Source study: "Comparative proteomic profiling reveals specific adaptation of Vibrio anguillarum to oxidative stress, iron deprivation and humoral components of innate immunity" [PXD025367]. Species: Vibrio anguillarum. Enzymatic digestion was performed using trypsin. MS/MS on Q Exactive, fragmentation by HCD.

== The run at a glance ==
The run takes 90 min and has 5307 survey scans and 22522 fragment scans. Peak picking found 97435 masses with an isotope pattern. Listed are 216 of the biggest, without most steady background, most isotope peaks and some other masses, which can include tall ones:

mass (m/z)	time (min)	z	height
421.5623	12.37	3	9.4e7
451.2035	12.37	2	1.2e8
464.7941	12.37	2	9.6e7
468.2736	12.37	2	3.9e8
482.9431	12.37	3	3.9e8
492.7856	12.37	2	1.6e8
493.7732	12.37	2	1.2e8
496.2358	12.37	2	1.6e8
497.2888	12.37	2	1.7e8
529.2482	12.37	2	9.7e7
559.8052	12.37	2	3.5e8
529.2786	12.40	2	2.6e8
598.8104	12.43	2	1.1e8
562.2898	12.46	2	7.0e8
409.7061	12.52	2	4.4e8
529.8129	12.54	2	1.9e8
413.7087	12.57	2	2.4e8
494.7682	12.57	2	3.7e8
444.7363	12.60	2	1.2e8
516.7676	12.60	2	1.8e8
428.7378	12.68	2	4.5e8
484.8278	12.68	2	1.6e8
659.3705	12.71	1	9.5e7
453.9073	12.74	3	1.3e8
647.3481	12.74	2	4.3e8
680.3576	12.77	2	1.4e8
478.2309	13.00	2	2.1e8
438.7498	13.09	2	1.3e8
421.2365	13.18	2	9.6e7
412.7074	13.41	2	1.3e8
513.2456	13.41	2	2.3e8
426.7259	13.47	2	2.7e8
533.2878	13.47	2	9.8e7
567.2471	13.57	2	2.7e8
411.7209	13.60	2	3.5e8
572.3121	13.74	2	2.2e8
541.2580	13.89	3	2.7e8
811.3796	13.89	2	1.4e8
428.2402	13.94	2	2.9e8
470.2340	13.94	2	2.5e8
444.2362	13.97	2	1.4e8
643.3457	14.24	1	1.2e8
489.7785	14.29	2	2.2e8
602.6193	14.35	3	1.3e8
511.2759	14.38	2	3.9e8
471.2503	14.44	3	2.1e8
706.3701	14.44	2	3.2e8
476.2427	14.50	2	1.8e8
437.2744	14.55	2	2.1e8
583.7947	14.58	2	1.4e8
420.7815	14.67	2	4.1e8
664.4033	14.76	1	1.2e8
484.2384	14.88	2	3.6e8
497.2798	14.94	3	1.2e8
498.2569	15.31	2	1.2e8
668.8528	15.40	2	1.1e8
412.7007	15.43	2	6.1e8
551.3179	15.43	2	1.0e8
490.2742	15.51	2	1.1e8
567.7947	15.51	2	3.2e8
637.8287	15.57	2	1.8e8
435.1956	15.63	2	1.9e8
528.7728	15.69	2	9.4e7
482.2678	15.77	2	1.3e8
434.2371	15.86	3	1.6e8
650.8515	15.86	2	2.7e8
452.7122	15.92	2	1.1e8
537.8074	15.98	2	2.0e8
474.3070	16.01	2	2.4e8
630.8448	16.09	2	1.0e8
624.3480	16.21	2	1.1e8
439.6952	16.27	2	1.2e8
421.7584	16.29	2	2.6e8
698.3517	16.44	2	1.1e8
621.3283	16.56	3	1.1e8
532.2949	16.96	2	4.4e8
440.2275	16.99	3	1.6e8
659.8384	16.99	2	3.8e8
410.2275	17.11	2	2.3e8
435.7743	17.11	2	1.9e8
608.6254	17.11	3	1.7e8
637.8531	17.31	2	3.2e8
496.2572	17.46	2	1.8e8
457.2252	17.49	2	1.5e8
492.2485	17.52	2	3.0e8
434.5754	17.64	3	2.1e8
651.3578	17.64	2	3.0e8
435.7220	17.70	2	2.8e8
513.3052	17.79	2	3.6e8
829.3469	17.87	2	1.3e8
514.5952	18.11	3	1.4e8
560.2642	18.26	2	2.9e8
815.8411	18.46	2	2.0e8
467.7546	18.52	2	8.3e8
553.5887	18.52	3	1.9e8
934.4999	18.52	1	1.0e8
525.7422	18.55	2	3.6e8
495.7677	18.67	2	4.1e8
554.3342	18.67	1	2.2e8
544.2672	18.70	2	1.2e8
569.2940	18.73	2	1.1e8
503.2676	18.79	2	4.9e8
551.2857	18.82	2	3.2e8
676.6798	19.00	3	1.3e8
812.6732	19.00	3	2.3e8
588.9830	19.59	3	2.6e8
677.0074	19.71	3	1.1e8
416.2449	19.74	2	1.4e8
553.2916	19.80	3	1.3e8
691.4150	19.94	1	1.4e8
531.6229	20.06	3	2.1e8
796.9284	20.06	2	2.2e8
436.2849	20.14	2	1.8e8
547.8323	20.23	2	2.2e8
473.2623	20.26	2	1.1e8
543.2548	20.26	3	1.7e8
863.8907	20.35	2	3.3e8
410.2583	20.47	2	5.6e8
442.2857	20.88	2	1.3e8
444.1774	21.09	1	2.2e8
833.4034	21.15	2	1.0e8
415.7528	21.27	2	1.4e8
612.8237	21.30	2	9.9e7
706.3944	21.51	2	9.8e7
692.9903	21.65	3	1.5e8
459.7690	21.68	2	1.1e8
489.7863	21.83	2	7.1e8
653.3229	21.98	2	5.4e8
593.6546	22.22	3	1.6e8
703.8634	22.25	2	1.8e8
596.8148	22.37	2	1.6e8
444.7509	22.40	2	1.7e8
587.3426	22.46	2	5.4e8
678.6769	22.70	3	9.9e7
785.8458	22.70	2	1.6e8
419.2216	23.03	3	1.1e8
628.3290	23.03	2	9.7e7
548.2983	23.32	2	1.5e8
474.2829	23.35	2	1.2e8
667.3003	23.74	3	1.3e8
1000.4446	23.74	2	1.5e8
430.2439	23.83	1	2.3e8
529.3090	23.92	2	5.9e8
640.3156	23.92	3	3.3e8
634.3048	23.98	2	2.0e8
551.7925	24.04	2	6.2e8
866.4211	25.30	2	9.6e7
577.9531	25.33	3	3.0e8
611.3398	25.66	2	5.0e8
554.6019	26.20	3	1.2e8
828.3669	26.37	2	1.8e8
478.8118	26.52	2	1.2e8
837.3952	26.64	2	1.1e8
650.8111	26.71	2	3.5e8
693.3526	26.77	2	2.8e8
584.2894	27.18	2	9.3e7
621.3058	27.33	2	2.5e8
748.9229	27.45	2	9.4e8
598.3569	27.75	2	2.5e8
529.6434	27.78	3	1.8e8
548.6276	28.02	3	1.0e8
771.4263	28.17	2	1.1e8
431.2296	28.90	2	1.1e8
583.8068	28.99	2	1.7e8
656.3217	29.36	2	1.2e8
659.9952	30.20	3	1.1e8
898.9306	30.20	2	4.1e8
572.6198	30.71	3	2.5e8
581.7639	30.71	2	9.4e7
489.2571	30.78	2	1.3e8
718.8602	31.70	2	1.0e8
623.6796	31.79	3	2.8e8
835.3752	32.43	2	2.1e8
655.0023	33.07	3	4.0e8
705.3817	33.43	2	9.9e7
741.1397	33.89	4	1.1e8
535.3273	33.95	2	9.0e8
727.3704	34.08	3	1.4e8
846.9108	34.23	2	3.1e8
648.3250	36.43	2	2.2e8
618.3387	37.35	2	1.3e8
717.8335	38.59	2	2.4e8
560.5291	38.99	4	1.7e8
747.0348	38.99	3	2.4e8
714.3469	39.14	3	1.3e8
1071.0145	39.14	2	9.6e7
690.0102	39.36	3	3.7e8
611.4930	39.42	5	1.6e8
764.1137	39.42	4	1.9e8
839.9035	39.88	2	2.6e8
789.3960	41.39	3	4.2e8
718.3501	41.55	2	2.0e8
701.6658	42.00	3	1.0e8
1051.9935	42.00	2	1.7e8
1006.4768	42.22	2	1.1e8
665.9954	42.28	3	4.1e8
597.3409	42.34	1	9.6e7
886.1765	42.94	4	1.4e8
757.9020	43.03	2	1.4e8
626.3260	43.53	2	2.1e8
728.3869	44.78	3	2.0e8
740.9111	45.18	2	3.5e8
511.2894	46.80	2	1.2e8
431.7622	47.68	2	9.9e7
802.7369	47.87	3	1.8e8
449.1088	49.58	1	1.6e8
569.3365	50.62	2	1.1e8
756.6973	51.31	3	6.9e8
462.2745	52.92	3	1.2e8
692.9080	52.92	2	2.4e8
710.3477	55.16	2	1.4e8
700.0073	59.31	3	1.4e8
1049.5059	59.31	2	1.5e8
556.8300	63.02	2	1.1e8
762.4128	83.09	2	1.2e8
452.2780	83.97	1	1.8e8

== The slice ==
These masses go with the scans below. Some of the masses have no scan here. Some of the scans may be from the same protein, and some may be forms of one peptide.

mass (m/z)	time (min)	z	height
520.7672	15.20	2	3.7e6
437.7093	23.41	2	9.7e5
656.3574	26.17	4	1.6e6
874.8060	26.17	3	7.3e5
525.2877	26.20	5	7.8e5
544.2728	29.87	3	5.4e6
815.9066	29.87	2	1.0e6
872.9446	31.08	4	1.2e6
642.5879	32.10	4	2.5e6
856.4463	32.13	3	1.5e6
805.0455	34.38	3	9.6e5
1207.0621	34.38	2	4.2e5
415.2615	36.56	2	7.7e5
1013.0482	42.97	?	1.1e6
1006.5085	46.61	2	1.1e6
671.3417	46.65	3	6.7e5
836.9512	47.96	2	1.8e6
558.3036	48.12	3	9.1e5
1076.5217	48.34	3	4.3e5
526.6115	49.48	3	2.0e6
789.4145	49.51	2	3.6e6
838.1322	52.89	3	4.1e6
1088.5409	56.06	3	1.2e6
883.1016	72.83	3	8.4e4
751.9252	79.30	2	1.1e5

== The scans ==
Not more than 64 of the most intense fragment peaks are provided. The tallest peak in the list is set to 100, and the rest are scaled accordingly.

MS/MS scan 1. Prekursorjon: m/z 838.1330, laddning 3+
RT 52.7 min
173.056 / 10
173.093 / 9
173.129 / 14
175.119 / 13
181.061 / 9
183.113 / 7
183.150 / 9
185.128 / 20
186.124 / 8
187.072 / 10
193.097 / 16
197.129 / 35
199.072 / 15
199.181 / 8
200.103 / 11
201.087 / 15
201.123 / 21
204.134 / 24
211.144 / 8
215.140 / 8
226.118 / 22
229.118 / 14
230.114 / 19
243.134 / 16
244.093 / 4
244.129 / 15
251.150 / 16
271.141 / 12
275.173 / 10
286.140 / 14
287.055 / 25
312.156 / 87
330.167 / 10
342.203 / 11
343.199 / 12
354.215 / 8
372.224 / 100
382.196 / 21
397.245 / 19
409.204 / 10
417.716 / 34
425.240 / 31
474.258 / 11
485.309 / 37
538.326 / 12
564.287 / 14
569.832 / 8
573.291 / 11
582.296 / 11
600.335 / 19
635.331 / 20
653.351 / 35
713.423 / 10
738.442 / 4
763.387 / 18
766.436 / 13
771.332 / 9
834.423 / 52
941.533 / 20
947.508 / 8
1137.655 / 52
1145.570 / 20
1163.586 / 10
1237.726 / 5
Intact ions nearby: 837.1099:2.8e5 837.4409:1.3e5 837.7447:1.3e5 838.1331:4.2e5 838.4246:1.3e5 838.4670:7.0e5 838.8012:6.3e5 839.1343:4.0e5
Match: LHGANAAQALESLVPVDIIDLPAGK
P(correct): 99%
Alternative assignments: none
From: aminomethyltransferase (gcvT, A0AAW4AX63)
Labelled peaks: 204.134 [y2 +GK] | 275.173 [y3 +A] | 372.224 [y4 +P] | 485.309 [y5 +L] | 600.335 [y6 +D] | 713.423 [y7 +I] | 941.533 [y9 +DI] | 1137.655 [y11 +PV] | 251.150 [b2 +LH] | 564.287 [b6] | 635.331 [b7 +A] | 763.387 [b8 +Q] | 382.196 [b8 2+] | 834.423 [b9 +A] | 417.716 [b9 2+] | 947.508 [b10 +L] | 474.258 [b10 2+] | 1163.586 [b12 +ES] | 582.296 [b12 2+] | 186.124 [y2-H2O] | 354.215 [y4-H2O] | 409.204 [b9-NH3 2+] | 1145.570 [b12-H2O] | 573.291 [b12-H2O 2+] | 173.129 [SL-CO internal] | 183.113 [SL-H2O internal] | 183.150 [LP-CO internal] | 185.128 [AL internal] | 197.129 [VP internal] | 200.103 [AQ internal] | 201.123 [SL internal] | 211.144 [LP internal] | 215.140 [LE-CO internal] | 226.118 [PAG internal] | 229.118 [DI internal] | 243.134 [LE internal] | 271.141 [AAQ internal] | 312.156 [PVD internal] | 330.167 [LES internal] | 342.203 [DII internal] | 397.245 [SLVP internal] | 425.240 [PVDI internal] | 538.326 [PVDII internal] | 653.351 [PVDIID internal]

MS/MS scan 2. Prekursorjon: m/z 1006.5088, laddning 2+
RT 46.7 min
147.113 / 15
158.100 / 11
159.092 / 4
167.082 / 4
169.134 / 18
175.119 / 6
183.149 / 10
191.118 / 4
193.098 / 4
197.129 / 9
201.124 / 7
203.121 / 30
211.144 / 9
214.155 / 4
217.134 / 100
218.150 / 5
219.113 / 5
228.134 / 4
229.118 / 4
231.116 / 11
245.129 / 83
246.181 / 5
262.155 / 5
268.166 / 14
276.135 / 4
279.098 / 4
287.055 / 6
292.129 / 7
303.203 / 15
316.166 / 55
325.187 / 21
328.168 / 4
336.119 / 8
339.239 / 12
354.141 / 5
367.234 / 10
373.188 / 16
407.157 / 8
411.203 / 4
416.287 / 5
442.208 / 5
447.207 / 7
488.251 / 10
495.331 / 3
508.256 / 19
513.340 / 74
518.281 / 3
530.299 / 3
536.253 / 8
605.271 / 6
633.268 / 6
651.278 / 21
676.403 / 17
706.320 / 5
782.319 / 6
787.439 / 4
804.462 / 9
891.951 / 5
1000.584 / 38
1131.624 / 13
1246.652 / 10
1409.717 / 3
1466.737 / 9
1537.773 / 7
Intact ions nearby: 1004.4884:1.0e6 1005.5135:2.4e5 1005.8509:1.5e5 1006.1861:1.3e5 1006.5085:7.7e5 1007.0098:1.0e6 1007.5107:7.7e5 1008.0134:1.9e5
Match: MVPFAGYDMPVQYPLGVK
P(correct): 99%
Alternative assignments: none
From: aminomethyltransferase (gcvT, A0AAW4AX63)
Labelled peaks: 147.113 [y1 +K] | 246.181 [y2 +V] | 303.203 [y3 +G] | 416.287 [y4 +L] | 513.340 [y5 +P] | 676.403 [y6 +Y] | 804.462 [y7 +Q] | 1000.584 [y9 +PV] | 1131.624 [y10 +M] | 1246.652 [y11 +D] | 1409.717 [y12 +Y] | 1466.737 [y13 +G] | 1537.773 [y14 +A] | 231.116 [b2 +MV] | 328.168 [b3 +P] | 787.439 [y7-NH3] | 203.121 [a2] | 268.166 [PLG internal] | 276.135 [FAG internal] | 292.129 [AGY internal] | 316.166 [PFA internal] | 325.187 [PVQ internal] | 336.119 [GYD internal] | 367.234 [PLGV internal] | 373.188 [PFAG internal] | 407.157 [AGYD internal] | 488.251 [PVQY internal] | 536.253 [PFAGY internal] | 651.278 [PFAGYD internal]

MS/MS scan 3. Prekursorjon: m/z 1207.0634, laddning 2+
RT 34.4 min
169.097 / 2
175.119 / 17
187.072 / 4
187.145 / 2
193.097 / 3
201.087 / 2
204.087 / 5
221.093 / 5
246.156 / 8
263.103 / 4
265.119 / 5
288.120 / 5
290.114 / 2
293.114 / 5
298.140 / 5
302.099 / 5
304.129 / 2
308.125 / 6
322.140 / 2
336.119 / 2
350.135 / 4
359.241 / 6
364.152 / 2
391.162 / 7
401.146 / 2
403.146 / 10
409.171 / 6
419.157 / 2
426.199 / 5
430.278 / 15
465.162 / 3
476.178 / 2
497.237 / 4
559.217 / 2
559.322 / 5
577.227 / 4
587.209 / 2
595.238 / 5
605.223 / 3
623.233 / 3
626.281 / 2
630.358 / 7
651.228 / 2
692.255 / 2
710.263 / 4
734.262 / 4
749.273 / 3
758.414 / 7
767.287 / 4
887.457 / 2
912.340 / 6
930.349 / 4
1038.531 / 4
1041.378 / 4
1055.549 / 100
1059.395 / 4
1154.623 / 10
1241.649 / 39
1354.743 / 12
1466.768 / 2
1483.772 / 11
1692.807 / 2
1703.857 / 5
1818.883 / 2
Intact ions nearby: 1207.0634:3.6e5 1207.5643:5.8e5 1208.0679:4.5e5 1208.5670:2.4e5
Match: SGYTGEDGYEISVPAEQAEALAR
P(correct): 99%
Alternative assignments: none
From: aminomethyltransferase (gcvT, A0AAW4AX63)
Labelled peaks: 175.119 [y1 +R] | 246.156 [y2 +A] | 359.241 [y3 +L] | 430.278 [y4 +A] | 559.322 [y5 +E] | 630.358 [y6 +A] | 758.414 [y7 +Q] | 887.457 [y8 +E] | 1055.549 [y10 +PA] | 1154.623 [y11 +V] | 1241.649 [y12 +S] | 1354.743 [y13 +I] | 1483.772 [y14 +E] | 1703.857 [y16 +GY] | 1818.883 [y17 +D] | 308.125 [b3 +SGY] | 409.171 [b4 +T] | 595.238 [b6 +GE] | 710.263 [b7 +D] | 767.287 [b8 +G] | 930.349 [b9 +Y] | 1059.395 [b10 +E] | 1038.531 [y10-NH3] | 1466.768 [y14-NH3] | 290.114 [b3-H2O] | 391.162 [b4-H2O] | 577.227 [b6-H2O] | 692.255 [b7-H2O] | 749.273 [b8-H2O] | 912.340 [b9-H2O] | 1041.378 [b10-H2O] | 169.097 [PA internal] | 187.072 [GE internal] | 193.097 [GY-CO internal] | 201.087 [AE internal] | 221.093 [GY internal] | 265.119 [YT internal] | 288.120 [TGE internal] | 293.114 [YE internal] | 298.140 [PAE internal] | 302.099 [GED internal] | 304.129 [GYT-H2O internal] | 322.140 [GYT internal] | 336.119 [DGY internal] | 350.135 [GYE internal] | 403.146 [TGED internal] | 426.199 [PAEQ internal] | 465.162 [EDGY internal] | 497.237 [PAEQA internal] | 626.281 [PAEQAE internal]

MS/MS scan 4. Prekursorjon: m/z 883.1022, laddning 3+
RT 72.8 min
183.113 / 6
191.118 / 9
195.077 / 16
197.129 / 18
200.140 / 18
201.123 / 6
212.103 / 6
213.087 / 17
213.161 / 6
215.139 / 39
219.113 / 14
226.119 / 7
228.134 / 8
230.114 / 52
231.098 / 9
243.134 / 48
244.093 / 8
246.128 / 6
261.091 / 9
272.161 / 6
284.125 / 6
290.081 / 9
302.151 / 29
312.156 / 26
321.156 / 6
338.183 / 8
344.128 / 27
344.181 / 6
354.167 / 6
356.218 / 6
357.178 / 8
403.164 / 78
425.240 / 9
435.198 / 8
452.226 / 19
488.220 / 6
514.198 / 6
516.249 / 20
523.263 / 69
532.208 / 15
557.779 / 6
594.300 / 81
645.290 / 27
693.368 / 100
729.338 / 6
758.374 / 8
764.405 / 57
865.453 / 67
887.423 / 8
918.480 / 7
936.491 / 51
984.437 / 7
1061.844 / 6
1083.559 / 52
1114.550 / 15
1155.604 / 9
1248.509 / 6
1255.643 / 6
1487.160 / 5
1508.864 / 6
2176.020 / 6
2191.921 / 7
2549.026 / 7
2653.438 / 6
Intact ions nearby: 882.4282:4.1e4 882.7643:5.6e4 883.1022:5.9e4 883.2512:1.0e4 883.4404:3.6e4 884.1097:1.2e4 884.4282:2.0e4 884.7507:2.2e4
Match: IEC(+57.02)LELENLM(+15.99)ETAFATAVAANYR with an M+2 precursor
P(correct): 90%
Alternative assignments: none
From: Succinate dehydrogenase flavoprotein subunit (sdhA, A0A191W597)
Labelled peaks: 338.183 [y2 +YR] | 452.226 [y3 +N] | 523.263 [y4 +A] | 594.300 [y5 +A] | 693.368 [y6 +V] | 764.405 [y7 +A] | 865.453 [y8 +T] | 936.491 [y9 +A] | 1083.559 [y10 +F] | 1255.643 [y12 +TA] | 243.134 [b2 +IE] | 403.164 [b3 +C(+57.02)] | 516.249 [b4 +L] | 645.290 [b5 +E] | 758.374 [b6 +L] | 887.423 [b7 +E] | 1114.550 [b9 +NL] | 321.156 [y2-NH3] | 435.198 [y3-NH3] | 918.480 [y9-H2O] | 984.437 [b8-NH3] | 2176.020 [b20-H2O] | 215.139 [a2] | 191.118 [AF-CO internal] | 200.140 [NL-CO internal] | 213.087 [ET-H2O internal] | 219.113 [AF internal] | 228.134 [NL internal] | 231.098 [ET internal] | 244.093 [EN internal] | 272.161 [TAV internal] | 290.081 [EC(+57.02) internal] | 356.218 [LEL internal] | 357.178 [LEN internal] | 532.208 [EC(+57.02)LE internal]

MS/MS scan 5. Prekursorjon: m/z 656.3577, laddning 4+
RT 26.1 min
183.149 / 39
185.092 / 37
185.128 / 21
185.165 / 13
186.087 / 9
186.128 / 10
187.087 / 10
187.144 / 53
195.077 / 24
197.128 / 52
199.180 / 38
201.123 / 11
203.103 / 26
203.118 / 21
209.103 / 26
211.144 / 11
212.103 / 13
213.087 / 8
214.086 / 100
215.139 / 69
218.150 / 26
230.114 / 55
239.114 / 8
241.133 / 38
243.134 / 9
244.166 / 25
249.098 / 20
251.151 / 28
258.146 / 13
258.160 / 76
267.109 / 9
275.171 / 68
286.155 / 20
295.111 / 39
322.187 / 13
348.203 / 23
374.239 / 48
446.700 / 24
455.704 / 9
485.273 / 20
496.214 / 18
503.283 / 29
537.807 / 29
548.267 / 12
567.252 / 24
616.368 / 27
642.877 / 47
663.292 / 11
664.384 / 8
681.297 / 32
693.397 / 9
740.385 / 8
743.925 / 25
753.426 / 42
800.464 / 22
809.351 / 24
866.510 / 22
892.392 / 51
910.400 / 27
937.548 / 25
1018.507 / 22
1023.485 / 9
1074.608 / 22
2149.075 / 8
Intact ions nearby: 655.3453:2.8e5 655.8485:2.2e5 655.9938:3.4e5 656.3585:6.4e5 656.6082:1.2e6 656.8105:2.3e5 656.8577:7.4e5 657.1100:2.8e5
Match: TQEHANQTLLTTPLHALHIEVGAK
P(correct): 99%
Alternative assignments: none
From: aminomethyltransferase (gcvT, A0AAW4AX63)
Labelled peaks: 218.150 [y2 +AK] | 275.171 [y3 +G] | 374.239 [y4 +V] | 503.283 [y5 +E] | 616.368 [y6 +I] | 753.426 [y7 +H] | 866.510 [y8 +L] | 937.548 [y9 +A] | 1074.608 [y10 +H] | 537.807 [y10 2+] | 642.877 [y12 2+ +PL] | 693.397 [y13 2+ +T] | 743.925 [y14 2+ +T] | 800.464 [y15 2+ +L] | 230.114 [b2 +TQ] | 496.214 [b4 +EH] | 567.252 [b5 +A] | 681.297 [b6 +N] | 809.351 [b7 +Q] | 910.400 [b8 +T] | 455.704 [b8 2+] | 1023.485 [b9 +L] | 201.123 [y2-NH3] | 258.146 [y3-NH3] | 485.273 [y5-H2O] | 212.103 [b2-H2O] | 213.087 [b2-NH3] | 892.392 [b8-H2O] | 446.700 [b8-H2O 2+] | 183.149 [PL-CO internal] | 185.092 [TT-H2O internal] | 185.128 [AL internal] | 186.087 [AN internal] | 187.144 [TL-CO internal] | 197.128 [TL-H2O internal] | 203.103 [TT internal] | 209.103 [HA internal] | 211.144 [PL internal] | 215.139 [TL internal] | 239.114 [EH-CO internal] | 243.134 [IE internal] | 249.098 [EH-H2O internal] | 251.151 [LH internal] | 267.109 [EH internal] | 322.187 [LHA internal] | 348.203 [PLH internal]

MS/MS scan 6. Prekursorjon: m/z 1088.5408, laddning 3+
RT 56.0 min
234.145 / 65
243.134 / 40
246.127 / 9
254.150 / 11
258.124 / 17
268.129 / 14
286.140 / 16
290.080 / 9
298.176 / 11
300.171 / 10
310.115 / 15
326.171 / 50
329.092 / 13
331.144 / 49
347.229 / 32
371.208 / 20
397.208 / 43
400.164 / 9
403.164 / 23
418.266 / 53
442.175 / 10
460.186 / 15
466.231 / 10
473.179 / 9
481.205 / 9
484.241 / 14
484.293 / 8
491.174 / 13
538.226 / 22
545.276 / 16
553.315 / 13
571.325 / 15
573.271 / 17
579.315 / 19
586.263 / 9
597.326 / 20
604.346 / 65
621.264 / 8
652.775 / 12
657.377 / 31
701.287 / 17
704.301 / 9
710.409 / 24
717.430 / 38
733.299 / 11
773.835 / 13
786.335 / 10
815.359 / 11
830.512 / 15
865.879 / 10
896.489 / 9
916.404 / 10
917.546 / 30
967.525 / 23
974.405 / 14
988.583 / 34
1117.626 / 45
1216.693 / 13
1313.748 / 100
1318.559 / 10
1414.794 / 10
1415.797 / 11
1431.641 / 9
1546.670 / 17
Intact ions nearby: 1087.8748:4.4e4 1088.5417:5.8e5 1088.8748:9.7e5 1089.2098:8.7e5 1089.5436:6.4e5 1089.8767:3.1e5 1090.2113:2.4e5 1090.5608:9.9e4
Match: LEC(+57.02)GLC(+57.02)LYGHDLDTTTTPVEASLLWAISK
P(correct): 99%
Alternative assignments: none
From: aminomethyltransferase (gcvT, A0AAW4AX63)
Labelled peaks: 234.145 [y2 +SK] | 347.229 [y3 +I] | 418.266 [y4 +A] | 604.346 [y5 +W] | 717.430 [y6 +L] | 830.512 [y7 +L] | 917.546 [y8 +S] | 988.583 [y9 +A] | 1117.626 [y10 +E] | 1216.693 [y11 +V] | 1313.748 [y12 +P] | 657.377 [y12 2+] | 1414.794 [y13 +T] | 243.134 [b2 +LE] | 403.164 [b3 +C(+57.02)] | 460.186 [b4 +G] | 573.271 [b5 +L] | 733.299 [b6 +C(+57.02)] | 1318.559 [b11] | 1431.641 [b12 +L] | 1546.670 [b13 +D] | 773.835 [b13 2+] | 442.175 [b4-H2O] | 815.359 [b14-H2O 2+] | 865.879 [b15-H2O 2+] | 916.404 [b16-H2O 2+] | 545.276 [a5] | 258.124 [WA internal] | 290.080 [EC(+57.02) internal] | 298.176 [TPV internal] | 300.171 [LW internal] | 310.115 [GHD internal] | 326.171 [PVE internal] | 331.144 [C(+57.02)GL internal] | 371.208 [LWA internal] | 397.208 [PVEA internal] | 473.179 [YGHD internal] | 481.205 [HDLD internal] | 484.241 [PVEAS internal] | 484.293 [LLWA internal] | 491.174 [C(+57.02)GLC(+57.02) internal] | 597.326 [PVEASL internal] | 1415.797 [y13 M+1]

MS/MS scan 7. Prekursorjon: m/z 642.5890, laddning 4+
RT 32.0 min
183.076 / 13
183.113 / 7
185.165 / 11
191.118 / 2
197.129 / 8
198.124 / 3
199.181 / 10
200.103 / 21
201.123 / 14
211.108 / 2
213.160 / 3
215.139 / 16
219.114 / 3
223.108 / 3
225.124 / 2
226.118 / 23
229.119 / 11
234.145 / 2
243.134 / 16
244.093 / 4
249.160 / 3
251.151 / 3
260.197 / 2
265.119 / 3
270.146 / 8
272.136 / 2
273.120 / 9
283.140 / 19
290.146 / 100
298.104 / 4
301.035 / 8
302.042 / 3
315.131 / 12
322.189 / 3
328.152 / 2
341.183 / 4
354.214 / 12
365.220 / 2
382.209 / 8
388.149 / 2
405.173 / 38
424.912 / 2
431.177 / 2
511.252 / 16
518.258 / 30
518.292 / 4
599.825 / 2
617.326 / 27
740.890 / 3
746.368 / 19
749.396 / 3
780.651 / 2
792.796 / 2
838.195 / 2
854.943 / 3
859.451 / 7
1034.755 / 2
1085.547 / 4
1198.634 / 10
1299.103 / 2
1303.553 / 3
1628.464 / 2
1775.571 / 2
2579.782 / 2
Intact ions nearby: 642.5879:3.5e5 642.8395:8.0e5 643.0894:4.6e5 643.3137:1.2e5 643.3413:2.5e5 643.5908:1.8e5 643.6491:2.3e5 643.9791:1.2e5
Match: AQDIAHLQAHLPQGVELEVIDDR
P(correct): 99%
Alternative assignments: none
From: aminomethyltransferase (gcvT, A0AAW4AX63)
Labelled peaks: 290.146 [y2 +DR] | 405.173 [y3 +D] | 518.258 [y4 +I] | 617.326 [y5 +V] | 746.368 [y6 +E] | 859.451 [y7 +L] | 200.103 [b2 +AQ] | 315.131 [b3 +D] | 749.396 [b7] | 1085.547 [b10 +QAH] | 1198.634 [b11 +L] | 599.825 [b11 2+] | 740.890 [b14 2+ +PQG] | 854.943 [b16 2+ +VE] | 272.136 [y2-H2O] | 273.120 [y2-NH3] | 388.149 [y3-NH3] | 183.076 [b2-NH3] | 298.104 [b3-NH3] | 185.165 [VI-CO internal] | 198.124 [PQ-CO internal] | 201.123 [DI-CO internal] | 213.160 [VI internal] | 215.139 [EL-CO internal] | 225.124 [EL-H2O internal] | 226.118 [PQ internal] | 229.119 [DI internal] | 243.134 [EL internal] | 244.093 [QD internal] | 251.151 [HL internal] | 283.140 [PQG internal] | 322.189 [IAH internal] | 382.209 [PQGV internal] | 511.252 [PQGVE internal]

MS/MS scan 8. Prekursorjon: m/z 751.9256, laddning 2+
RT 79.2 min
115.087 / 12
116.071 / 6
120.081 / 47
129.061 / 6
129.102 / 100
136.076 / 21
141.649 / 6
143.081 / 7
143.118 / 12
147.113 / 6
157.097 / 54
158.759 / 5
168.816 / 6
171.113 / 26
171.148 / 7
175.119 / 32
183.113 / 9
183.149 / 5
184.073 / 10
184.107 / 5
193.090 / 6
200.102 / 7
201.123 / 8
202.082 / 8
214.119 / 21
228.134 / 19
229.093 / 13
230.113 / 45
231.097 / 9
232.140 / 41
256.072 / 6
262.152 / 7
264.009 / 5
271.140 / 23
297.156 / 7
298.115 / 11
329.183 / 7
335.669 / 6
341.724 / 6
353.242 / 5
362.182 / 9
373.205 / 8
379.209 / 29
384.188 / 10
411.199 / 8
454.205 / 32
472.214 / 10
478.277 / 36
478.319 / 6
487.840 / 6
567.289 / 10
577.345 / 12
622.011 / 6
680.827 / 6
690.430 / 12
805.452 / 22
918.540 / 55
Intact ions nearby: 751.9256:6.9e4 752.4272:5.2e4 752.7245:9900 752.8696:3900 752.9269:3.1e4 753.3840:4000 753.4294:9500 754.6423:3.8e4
Match: (+43.01)-LGGNSLLDLVVFGR
P(correct): 90%
Alternative assignments: none
From: Succinate dehydrogenase flavoprotein subunit (sdhA, A0A191W597)
Labelled peaks: 175.119 [y1 +R] | 232.140 [y2 +G] | 379.209 [y3 +F] | 478.277 [y4 +V] | 577.345 [y5 +V] | 690.430 [y6 +L] | 805.452 [y7 +D] | 918.540 [y8 +L] | 157.097 [b1 +(+43.01)-L] | 214.119 [b2 +G] | 271.140 [b3 +G] | 472.214 [b5 +NS] | 362.182 [y3-NH3] | 454.205 [b5-H2O] | 567.289 [b6-H2O] | 129.102 [a1] | 183.113 [SL-H2O internal] | 184.073 [NS-H2O internal] | 201.123 [SL internal] | 202.082 [NS internal] | 229.093 [GGN internal] | 120.081 [immonium F]

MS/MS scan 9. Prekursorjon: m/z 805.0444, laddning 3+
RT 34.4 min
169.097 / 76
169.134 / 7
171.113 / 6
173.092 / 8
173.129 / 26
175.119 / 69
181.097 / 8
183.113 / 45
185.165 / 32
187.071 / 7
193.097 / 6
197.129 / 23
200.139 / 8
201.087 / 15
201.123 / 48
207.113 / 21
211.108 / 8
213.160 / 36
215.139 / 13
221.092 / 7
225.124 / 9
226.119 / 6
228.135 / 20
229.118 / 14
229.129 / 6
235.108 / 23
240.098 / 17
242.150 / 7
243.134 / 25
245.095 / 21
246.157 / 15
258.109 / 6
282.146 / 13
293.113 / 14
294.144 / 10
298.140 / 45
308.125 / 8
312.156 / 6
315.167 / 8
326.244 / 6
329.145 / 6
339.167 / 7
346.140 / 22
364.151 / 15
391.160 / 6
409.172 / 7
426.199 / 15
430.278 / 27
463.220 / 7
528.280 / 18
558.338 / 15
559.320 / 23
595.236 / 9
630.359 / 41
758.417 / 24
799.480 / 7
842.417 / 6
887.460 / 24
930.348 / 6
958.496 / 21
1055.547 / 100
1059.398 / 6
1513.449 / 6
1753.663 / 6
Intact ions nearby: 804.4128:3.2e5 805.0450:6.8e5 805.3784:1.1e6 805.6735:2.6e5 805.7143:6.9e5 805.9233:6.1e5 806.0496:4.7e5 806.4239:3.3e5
The same neutral mass as scan 3, in a different charge state and at about the same time. Shared peaks include that scan's y1, y2, y4, y5, y6, y7, y8 and y10.
Match: SGYTGEDGYEISVPAEQAEALAR
P(correct): 99%
Alternative assignments: none
From: aminomethyltransferase (gcvT, A0AAW4AX63)
Labelled peaks: 175.119 [y1 +R] | 246.157 [y2 +A] | 430.278 [y4 +AL] | 559.320 [y5 +E] | 630.359 [y6 +A] | 758.417 [y7 +Q] | 887.460 [y8 +E] | 958.496 [y9 +A] | 1055.547 [y10 +P] | 528.280 [y10 2+] | 308.125 [b3 +SGY] | 409.172 [b4 +T] | 595.236 [b6 +GE] | 930.348 [b9 +DGY] | 1059.398 [b10 +E] | 229.129 [y2-NH3] | 391.160 [b4-H2O] | 298.140 [PAE internal] | 329.145 [AEQ internal] | 426.199 [PAEQ internal] | 463.220 [GYEI internal]

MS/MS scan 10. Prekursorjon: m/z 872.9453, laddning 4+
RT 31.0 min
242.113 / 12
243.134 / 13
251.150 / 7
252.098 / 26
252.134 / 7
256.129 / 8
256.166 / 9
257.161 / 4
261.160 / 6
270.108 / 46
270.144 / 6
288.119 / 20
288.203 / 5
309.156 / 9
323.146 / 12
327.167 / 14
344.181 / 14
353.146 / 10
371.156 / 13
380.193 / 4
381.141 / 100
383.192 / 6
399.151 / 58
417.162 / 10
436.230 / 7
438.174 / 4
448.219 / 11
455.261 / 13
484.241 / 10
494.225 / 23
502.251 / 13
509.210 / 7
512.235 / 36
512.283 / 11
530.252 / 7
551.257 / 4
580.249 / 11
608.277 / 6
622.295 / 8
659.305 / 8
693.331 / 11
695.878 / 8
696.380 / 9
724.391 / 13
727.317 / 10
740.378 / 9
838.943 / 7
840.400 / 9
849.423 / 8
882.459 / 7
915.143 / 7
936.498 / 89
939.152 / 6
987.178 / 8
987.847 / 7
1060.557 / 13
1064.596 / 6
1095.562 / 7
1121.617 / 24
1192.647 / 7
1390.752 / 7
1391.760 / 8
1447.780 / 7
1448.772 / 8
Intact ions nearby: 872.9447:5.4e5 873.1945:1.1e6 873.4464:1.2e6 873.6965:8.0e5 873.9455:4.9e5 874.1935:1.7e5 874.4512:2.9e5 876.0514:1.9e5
Match: EGTELFAADGQHIGVVTSGTAGPTAGKPVSMAYIR
P(correct): 90%
Alternative assignments: none
From: aminomethyltransferase (gcvT, A0AAW4AX63)
Labelled peaks: 288.203 [y2 +IR] | 740.378 [y6] | 936.498 [y8 +PV] | 1064.596 [y9 +K] | 1121.617 [y10 +G] | 1192.647 [y11 +A] | 1390.752 [y13 +PT] | 695.878 [y13 2+] | 1447.780 [y14 +G] | 724.391 [y14 2+] | 838.943 [y17 2+ +GTA] | 882.459 [y18 2+ +S] | 1060.557 [y22 2+] | 987.178 [y30 3+] | 288.119 [b3 +EGT] | 417.162 [b4 +E] | 530.252 [b5 +L] | 270.108 [b3-H2O] | 399.151 [b4-H2O] | 512.235 [b5-H2O] | 659.305 [b6-H2O] | 502.251 [a5] | 243.134 [EL internal] | 251.150 [HI internal] | 252.134 [PTA-H2O internal] | 256.129 [GPT internal] | 256.166 [GVV internal] | 257.161 [AGK internal] | 261.160 [LF internal] | 270.144 [PTA internal] | 323.146 [GQH internal] | 327.167 [TAGP internal] | 344.181 [TEL internal] | 436.230 [GQHI internal] | 438.174 [DGQH internal] | 455.261 [PTAGK internal] | 696.380 [y13 2+ M+1] | 1391.760 [y13 M+1] | 1448.772 [y14 M+1]

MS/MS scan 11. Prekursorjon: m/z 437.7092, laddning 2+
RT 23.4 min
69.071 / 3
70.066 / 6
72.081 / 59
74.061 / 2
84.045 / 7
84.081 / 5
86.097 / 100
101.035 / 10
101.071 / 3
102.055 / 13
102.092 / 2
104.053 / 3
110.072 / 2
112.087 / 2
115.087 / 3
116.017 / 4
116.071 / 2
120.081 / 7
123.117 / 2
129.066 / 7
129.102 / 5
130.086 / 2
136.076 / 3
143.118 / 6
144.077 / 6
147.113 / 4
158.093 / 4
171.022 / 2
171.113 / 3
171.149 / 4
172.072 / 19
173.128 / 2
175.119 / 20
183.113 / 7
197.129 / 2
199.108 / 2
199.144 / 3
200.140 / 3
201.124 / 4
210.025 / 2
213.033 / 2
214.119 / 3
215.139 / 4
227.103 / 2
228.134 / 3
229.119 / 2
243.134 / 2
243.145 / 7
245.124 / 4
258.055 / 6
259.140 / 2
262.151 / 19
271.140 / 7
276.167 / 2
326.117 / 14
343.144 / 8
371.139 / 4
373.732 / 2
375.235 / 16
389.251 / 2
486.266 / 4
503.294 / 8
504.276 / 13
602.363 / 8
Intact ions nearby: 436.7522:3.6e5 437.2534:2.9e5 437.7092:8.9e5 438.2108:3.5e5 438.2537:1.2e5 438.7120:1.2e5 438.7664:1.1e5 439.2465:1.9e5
Match: none found

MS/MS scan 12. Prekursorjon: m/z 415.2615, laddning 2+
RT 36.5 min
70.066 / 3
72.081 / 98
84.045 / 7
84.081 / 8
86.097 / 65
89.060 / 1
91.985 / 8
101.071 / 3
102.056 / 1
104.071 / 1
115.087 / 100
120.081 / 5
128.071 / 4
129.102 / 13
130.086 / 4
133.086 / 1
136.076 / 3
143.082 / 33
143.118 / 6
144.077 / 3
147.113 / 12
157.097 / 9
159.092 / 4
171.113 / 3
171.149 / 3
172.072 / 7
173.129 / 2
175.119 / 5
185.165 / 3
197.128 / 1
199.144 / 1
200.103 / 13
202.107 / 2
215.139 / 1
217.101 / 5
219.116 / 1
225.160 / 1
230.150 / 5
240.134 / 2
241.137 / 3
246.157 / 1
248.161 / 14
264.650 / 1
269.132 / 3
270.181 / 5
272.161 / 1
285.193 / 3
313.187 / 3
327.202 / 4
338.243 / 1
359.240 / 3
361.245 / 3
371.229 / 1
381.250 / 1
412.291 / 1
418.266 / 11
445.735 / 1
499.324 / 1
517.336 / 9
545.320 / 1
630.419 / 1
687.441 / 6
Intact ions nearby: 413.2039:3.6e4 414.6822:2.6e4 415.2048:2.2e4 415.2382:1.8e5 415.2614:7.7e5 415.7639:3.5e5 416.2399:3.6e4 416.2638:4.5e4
Match: (+43.01)-VGLVGLTK
P(correct): 90%
Alternative assignments: none
From: aminomethyltransferase (gcvT, A0AAW4AX63)
Labelled peaks: 147.113 [y1 +K] | 248.161 [y2 +T] | 361.245 [y3 +L] | 418.266 [y4 +G] | 517.336 [y5 +V] | 630.419 [y6 +L] | 687.441 [y7 +G] | 143.082 [b1 +(+43.01)-V] | 200.103 [b2 +G] | 313.187 [b3 +L] | 129.102 [y1-H2O] | 130.086 [y1-NH3] | 230.150 [y2-H2O] | 499.324 [y5-H2O] | 115.087 [a1] | 285.193 [a3] | 143.118 [GL-CO internal] | 157.097 [VG internal] | 171.113 [GL internal] | 197.128 [LT-H2O internal] | 215.139 [LT internal] | 270.181 [GLV internal] | 272.161 [GLT internal] | 327.202 [GLVG internal] | 371.229 [VGLT internal] | 72.081 [immonium V] | 84.081 [immonium K-NH3] | 86.097 [immonium L/I]

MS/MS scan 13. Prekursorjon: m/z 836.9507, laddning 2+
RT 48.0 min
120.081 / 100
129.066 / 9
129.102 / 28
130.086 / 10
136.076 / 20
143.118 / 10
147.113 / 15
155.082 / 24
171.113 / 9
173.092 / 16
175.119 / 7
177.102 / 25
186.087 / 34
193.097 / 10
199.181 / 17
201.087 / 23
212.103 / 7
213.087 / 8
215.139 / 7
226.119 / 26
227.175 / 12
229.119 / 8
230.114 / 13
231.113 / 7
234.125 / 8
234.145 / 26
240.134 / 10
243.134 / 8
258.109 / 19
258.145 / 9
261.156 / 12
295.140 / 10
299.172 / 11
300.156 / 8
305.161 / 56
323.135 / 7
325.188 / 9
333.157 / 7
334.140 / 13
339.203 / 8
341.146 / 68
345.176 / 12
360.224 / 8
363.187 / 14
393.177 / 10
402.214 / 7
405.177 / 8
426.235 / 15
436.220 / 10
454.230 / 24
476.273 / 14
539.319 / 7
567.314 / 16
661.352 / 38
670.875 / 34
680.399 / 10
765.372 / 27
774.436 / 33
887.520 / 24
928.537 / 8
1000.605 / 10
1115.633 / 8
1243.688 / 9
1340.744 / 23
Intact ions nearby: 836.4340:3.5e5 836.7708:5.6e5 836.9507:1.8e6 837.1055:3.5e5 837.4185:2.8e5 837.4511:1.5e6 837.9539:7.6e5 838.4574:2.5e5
Match: AGGFPGADIILGQIESK
P(correct): 99%
Alternative assignments: none
From: aminomethyltransferase (gcvT, A0AAW4AX63)
Labelled peaks: 147.113 [y1 +K] | 234.145 [y2 +S] | 363.187 [y3 +E] | 476.273 [y4 +I] | 661.352 [y6 +GQ] | 774.436 [y7 +L] | 887.520 [y8 +I] | 1000.605 [y9 +I] | 1115.633 [y10 +D] | 1243.688 [y12 +GA] | 1340.744 [y13 +P] | 670.875 [y13 2+] | 129.066 [b2 +AG] | 186.087 [b3 +G] | 333.157 [b4 +F] | 129.102 [y1-H2O] | 130.086 [y1-NH3] | 345.176 [y3-H2O] | 305.161 [a4] | 226.119 [PGA internal] | 299.172 [LGQ internal] | 300.156 [ADI internal] | 341.146 [PGAD internal] | 454.230 [PGADI internal] | 567.314 [PGADII internal] | 120.081 [immonium F]

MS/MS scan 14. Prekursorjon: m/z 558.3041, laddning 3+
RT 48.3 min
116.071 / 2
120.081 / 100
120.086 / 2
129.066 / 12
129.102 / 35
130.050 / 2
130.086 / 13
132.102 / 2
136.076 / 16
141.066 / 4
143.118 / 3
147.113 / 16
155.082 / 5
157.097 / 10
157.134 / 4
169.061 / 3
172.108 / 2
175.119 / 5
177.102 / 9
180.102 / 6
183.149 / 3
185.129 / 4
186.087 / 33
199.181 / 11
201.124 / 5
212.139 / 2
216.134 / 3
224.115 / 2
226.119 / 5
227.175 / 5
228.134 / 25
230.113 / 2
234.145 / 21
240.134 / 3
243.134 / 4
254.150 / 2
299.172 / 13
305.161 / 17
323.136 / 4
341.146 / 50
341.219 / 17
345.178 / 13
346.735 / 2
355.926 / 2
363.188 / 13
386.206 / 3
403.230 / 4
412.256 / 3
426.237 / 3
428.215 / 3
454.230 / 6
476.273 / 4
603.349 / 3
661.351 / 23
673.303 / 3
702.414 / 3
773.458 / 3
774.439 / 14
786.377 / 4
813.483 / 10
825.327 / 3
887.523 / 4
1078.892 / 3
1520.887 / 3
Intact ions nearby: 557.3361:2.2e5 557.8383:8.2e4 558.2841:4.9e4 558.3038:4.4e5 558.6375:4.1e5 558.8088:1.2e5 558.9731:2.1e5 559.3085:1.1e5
The same neutral mass as scan 13, at another charge and at about the same time. Recurring here: that scan's b3, y1, y2, y3, y4, y6, y7 and y8.
Match: AGGFPGADIILGQIESK
P(correct): 99%
Alternative assignments: none
From: aminomethyltransferase (gcvT, A0AAW4AX63)
Labelled peaks: 147.113 [y1 +K] | 234.145 [y2 +S] | 363.188 [y3 +E] | 476.273 [y4 +I] | 661.351 [y6 +GQ] | 774.439 [y7 +L] | 887.523 [y8 +I] | 129.066 [b2 +AG] | 186.087 [b3 +G] | 786.377 [b9] | 129.102 [y1-H2O] | 130.086 [y1-NH3] | 216.134 [y2-H2O] | 345.178 [y3-H2O] | 155.082 [PG internal] | 199.181 [II-CO internal] | 226.119 [PGA internal] | 227.175 [II internal] | 243.134 [IE internal] | 299.172 [LGQ internal] | 341.146 [PGAD internal] | 412.256 [ILGQ internal] | 428.215 [GQIE internal] | 454.230 [PGADI internal] | 120.081 [immonium F]

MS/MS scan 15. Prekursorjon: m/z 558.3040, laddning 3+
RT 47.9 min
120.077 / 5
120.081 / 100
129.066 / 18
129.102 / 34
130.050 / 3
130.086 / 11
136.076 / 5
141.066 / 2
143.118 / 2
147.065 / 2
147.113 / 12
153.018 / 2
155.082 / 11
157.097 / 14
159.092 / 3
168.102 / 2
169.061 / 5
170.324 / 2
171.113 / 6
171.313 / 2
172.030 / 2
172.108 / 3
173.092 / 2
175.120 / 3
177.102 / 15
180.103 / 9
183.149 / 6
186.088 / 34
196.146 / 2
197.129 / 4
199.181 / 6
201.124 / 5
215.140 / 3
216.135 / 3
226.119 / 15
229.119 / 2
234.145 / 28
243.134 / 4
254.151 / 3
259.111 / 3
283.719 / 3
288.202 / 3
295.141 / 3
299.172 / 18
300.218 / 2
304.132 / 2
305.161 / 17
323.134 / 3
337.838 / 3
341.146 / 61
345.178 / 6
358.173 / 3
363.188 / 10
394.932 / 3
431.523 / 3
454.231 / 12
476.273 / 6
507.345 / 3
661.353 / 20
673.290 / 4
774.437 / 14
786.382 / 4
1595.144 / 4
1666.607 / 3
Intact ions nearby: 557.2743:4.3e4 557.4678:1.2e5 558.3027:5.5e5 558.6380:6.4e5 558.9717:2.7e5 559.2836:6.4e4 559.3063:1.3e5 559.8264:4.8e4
The same precursor as scan 14 and at about the same time. Shared peaks include scan 14's b3, b9, y1, y2, y3, y4, y6 and y7.
Match: AGGFPGADIILGQIESK
P(correct): 99%
Alternative assignments: none
From: aminomethyltransferase (gcvT, A0AAW4AX63)
Labelled peaks: 147.113 [y1 +K] | 234.145 [y2 +S] | 363.188 [y3 +E] | 476.273 [y4 +I] | 661.353 [y6 +GQ] | 774.437 [y7 +L] | 129.066 [b2 +AG] | 186.088 [b3 +G] | 673.290 [b8] | 786.382 [b9 +I] | 129.102 [y1-H2O] | 130.086 [y1-NH3] | 216.135 [y2-H2O] | 345.178 [y3-H2O] | 173.092 [y3-H2O 2+] | 143.118 [LG-CO internal] | 155.082 [PG internal] | 171.113 [LG internal] | 201.124 [DI-CO internal] | 215.140 [IE-CO internal] | 226.119 [PGA internal] | 229.119 [DI internal] | 243.134 [IE internal] | 299.172 [LGQ internal] | 341.146 [PGAD internal] | 454.231 [PGADI internal] | 120.081 [immonium F]

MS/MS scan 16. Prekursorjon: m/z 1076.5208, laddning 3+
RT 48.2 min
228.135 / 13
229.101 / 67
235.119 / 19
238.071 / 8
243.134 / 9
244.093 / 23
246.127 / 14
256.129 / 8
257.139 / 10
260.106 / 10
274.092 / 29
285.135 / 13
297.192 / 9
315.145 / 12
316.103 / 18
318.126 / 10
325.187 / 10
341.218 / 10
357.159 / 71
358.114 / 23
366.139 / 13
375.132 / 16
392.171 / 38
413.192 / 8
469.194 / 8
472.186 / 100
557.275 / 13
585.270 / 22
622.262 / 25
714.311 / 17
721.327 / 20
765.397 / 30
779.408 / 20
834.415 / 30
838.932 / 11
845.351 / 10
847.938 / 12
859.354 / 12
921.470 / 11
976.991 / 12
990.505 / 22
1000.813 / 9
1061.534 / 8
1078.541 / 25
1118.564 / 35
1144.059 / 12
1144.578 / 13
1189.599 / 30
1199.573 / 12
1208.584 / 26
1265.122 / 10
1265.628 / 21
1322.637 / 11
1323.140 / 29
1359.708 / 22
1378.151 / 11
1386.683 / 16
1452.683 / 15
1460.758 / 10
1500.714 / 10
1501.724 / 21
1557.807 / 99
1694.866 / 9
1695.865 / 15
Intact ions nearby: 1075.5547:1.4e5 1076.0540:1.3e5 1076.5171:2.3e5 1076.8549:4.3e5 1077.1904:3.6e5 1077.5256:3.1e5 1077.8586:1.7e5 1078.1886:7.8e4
Match: AGVPMQDIEMWQFHPTGIAGAGVLVTEGC(+57.02)R
P(correct): 99%
Alternative assignments: none
From: Succinate dehydrogenase flavoprotein subunit (sdhA, A0A191W597)
Labelled peaks: 392.171 [y3 +GC(+57.02)R] | 622.262 [y5 +TE] | 721.327 [y6 +V] | 834.415 [y7 +L] | 990.505 [y9 +GV] | 1061.534 [y10 +A] | 1118.564 [y11 +G] | 1189.599 [y12 +A] | 1359.708 [y14 +GI] | 1460.758 [y15 +T] | 1557.807 [y16 +P] | 779.408 [y16 2+] | 1694.866 [y17 +H] | 847.938 [y17 2+] | 921.470 [y18 2+ +F] | 1078.541 [y20 2+ +WQ] | 1144.059 [y21 2+ +M] | 1208.584 [y22 2+ +E] | 1265.122 [y23 2+ +I] | 1322.637 [y24 2+ +D] | 1500.714 [y27 2+ +PMQ] | 1000.813 [y27 3+] | 228.135 [b3 +AGV] | 325.187 [b4 +P] | 318.126 [y2-NH3] | 838.932 [y17-H2O 2+] | 976.991 [y19-NH3 2+] | 1199.573 [y22-H2O 2+] | 1378.151 [y25-NH3 2+] | 297.192 [a4] | 229.101 [PM internal] | 235.119 [HP internal] | 243.134 [IE internal] | 244.093 [QD internal] | 256.129 [PTG internal] | 257.139 [FH-CO internal] | 260.106 [MQ internal] | 285.135 [FH internal] | 315.145 [WQ internal] | 341.218 [AGVL internal] | 357.159 [PMQ internal] | 375.132 [MQD internal] | 413.192 [QFH internal] | 472.186 [PMQD internal] | 585.270 [PMQDI internal] | 714.311 [PMQDIE internal] | 1265.628 [y23 2+ M+1] | 1323.140 [y24 2+ M+1] | 1695.865 [y17 M+1]

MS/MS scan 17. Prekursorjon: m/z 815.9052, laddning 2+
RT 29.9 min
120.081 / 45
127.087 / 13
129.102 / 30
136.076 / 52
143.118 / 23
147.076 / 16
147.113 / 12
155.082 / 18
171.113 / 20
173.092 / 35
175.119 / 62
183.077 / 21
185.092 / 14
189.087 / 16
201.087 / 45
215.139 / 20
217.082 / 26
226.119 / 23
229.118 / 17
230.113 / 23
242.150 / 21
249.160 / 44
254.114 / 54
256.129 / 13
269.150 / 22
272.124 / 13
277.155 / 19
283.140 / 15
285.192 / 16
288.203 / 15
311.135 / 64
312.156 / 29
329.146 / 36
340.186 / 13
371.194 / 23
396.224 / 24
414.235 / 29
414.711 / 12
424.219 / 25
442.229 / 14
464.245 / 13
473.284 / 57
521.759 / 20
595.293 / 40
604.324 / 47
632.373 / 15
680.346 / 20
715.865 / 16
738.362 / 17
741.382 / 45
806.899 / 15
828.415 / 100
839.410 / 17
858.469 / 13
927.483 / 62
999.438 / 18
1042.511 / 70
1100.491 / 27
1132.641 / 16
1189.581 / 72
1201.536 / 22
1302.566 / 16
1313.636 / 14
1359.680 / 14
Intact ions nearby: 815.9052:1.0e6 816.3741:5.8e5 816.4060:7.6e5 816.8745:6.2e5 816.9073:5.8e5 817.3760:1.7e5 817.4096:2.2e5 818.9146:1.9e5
Match: EAAGLFDVSHMGQLR
P(correct): 99%
Alternative assignments: none
From: aminomethyltransferase (gcvT, A0AAW4AX63)
Labelled peaks: 175.119 [y1 +R] | 288.203 [y2 +L] | 473.284 [y4 +GQ] | 604.324 [y5 +M] | 741.382 [y6 +H] | 828.415 [y7 +S] | 414.711 [y7 2+] | 927.483 [y8 +V] | 464.245 [y8 2+] | 1042.511 [y9 +D] | 521.759 [y9 2+] | 1189.581 [y10 +F] | 595.293 [y10 2+] | 1359.680 [y12 +GL] | 680.346 [y12 2+] | 715.865 [y13 2+ +A] | 201.087 [b2 +EA] | 272.124 [b3 +A] | 329.146 [b4 +G] | 442.229 [b5 +L] | 183.077 [b2-H2O] | 254.114 [b3-H2O] | 311.135 [b4-H2O] | 424.219 [b5-H2O] | 173.092 [a2] | 414.235 [a5] | 806.899 [precursor-H2O 2+] | 143.118 [GL-CO internal] | 171.113 [GL internal] | 242.150 [QL internal] | 120.081 [immonium F]
Likely co-fragmented peptide: DTITTTC(+57.02)TGVEMFR [z=2] - 217.082 [b2] | 738.362 [y6] | 839.410 [y7] | 999.438 [y8] | 1100.491 [y9] | 1201.536 [y10]

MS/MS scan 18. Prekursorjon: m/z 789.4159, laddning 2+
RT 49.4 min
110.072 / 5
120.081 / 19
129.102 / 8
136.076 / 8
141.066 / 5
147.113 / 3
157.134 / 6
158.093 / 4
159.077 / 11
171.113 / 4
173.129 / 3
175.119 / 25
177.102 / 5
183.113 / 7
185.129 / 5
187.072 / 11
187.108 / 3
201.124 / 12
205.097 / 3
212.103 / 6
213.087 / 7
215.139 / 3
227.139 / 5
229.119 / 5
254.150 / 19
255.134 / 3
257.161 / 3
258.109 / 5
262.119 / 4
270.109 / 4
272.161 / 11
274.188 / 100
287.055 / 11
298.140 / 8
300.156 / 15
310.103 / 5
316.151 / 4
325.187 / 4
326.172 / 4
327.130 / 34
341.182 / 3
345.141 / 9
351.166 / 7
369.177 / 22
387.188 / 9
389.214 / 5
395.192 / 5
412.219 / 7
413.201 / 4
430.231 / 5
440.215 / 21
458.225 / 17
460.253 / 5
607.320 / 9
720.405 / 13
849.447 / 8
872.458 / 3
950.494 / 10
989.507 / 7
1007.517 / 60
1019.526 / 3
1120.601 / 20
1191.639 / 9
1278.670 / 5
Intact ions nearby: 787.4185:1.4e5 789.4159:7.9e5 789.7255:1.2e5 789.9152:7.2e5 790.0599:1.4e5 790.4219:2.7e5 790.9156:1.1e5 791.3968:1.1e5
Match: ADLSAIGTEIFADVR
P(correct): 99%
Alternative assignments: none
From: aminomethyltransferase (gcvT, A0AAW4AX63)
Labelled peaks: 175.119 [y1 +R] | 274.188 [y2 +V] | 389.214 [y3 +D] | 460.253 [y4 +A] | 607.320 [y5 +F] | 720.405 [y6 +I] | 849.447 [y7 +E] | 950.494 [y8 +T] | 1007.517 [y9 +G] | 1120.601 [y10 +I] | 1191.639 [y11 +A] | 1278.670 [y12 +S] | 187.072 [b2 +AD] | 300.156 [b3 +L] | 387.188 [b4 +S] | 458.225 [b5 +A] | 158.093 [y1-NH3] | 257.161 [y2-NH3] | 989.507 [y9-H2O] | 369.177 [b4-H2O] | 440.215 [b5-H2O] | 159.077 [a2] | 272.161 [a3] | 430.231 [a5] | 157.134 [AI-CO internal] | 171.113 [IG internal] | 173.129 [LS-CO internal] | 183.113 [LS-H2O internal] | 185.129 [AI internal] | 201.124 [LS internal] | 229.119 [DL internal] | 298.140 [DLS-H2O internal] | 316.151 [DLS internal] | 120.081 [immonium F]

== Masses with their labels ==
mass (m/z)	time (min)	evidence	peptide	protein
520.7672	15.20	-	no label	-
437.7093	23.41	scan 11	no label	-
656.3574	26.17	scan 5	TQEHANQTLLTTPLHALHIEVGAK	gcvT
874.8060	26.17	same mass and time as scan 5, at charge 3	TQEHANQTLLTTPLHALHIEVGAK	gcvT
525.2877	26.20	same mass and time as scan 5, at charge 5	TQEHANQTLLTTPLHALHIEVGAK	gcvT
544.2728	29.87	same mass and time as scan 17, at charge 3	EAAGLFDVSHMGQLR	gcvT
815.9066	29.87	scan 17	EAAGLFDVSHMGQLR	gcvT
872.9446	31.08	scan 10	EGTELFAADGQHIGVVTSGTAGPTAGKPVSMAYIR	gcvT
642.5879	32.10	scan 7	AQDIAHLQAHLPQGVELEVIDDR	gcvT
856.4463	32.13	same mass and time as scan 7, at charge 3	AQDIAHLQAHLPQGVELEVIDDR	gcvT
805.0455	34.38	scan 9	SGYTGEDGYEISVPAEQAEALAR	gcvT
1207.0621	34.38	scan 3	SGYTGEDGYEISVPAEQAEALAR	gcvT
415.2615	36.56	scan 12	(+43.01)-VGLVGLTK	gcvT
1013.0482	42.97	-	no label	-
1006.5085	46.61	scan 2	MVPFAGYDMPVQYPLGVK	gcvT
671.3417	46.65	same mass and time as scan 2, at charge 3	MVPFAGYDMPVQYPLGVK	gcvT
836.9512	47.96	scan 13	AGGFPGADIILGQIESK	gcvT
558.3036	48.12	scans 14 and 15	AGGFPGADIILGQIESK	gcvT
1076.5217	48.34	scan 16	AGVPMQDIEMWQFHPTGIAGAGVLVTEGC(+57.02)R	sdhA
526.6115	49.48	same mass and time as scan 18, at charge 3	ADLSAIGTEIFADVR	gcvT
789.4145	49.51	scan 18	ADLSAIGTEIFADVR	gcvT
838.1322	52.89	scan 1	LHGANAAQALESLVPVDIIDLPAGK	gcvT
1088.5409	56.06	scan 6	LEC(+57.02)GLC(+57.02)LYGHDLDTTTTPVEASLLWAISK	gcvT
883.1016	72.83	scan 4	IEC(+57.02)LELENLM(+15.99)ETAFATAVAANYR with an M+2 precursor	sdhA
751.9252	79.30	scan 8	(+43.01)-LGGNSLLDLVVFGR	sdhA

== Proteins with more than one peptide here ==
- Scans 1, 2, 3, 5, 6, 7, 9, 10, 12, 13, 14, 15, 17 and 18: 11 peptides of aminomethyltransferase (gcvT, A0AAW4AX63). These scans cover residues 6-47, 55-94, 130-152, 196-218, 239-267, 276-292, 299-306 and 311-360 of its 381 residues.
- Scans 4, 8 and 16: 3 peptides of Succinate dehydrogenase flavoprotein subunit (sdhA, A0A191W597). These scans cover residues 229-258, 400-413 and 511-533 of its 588 residues.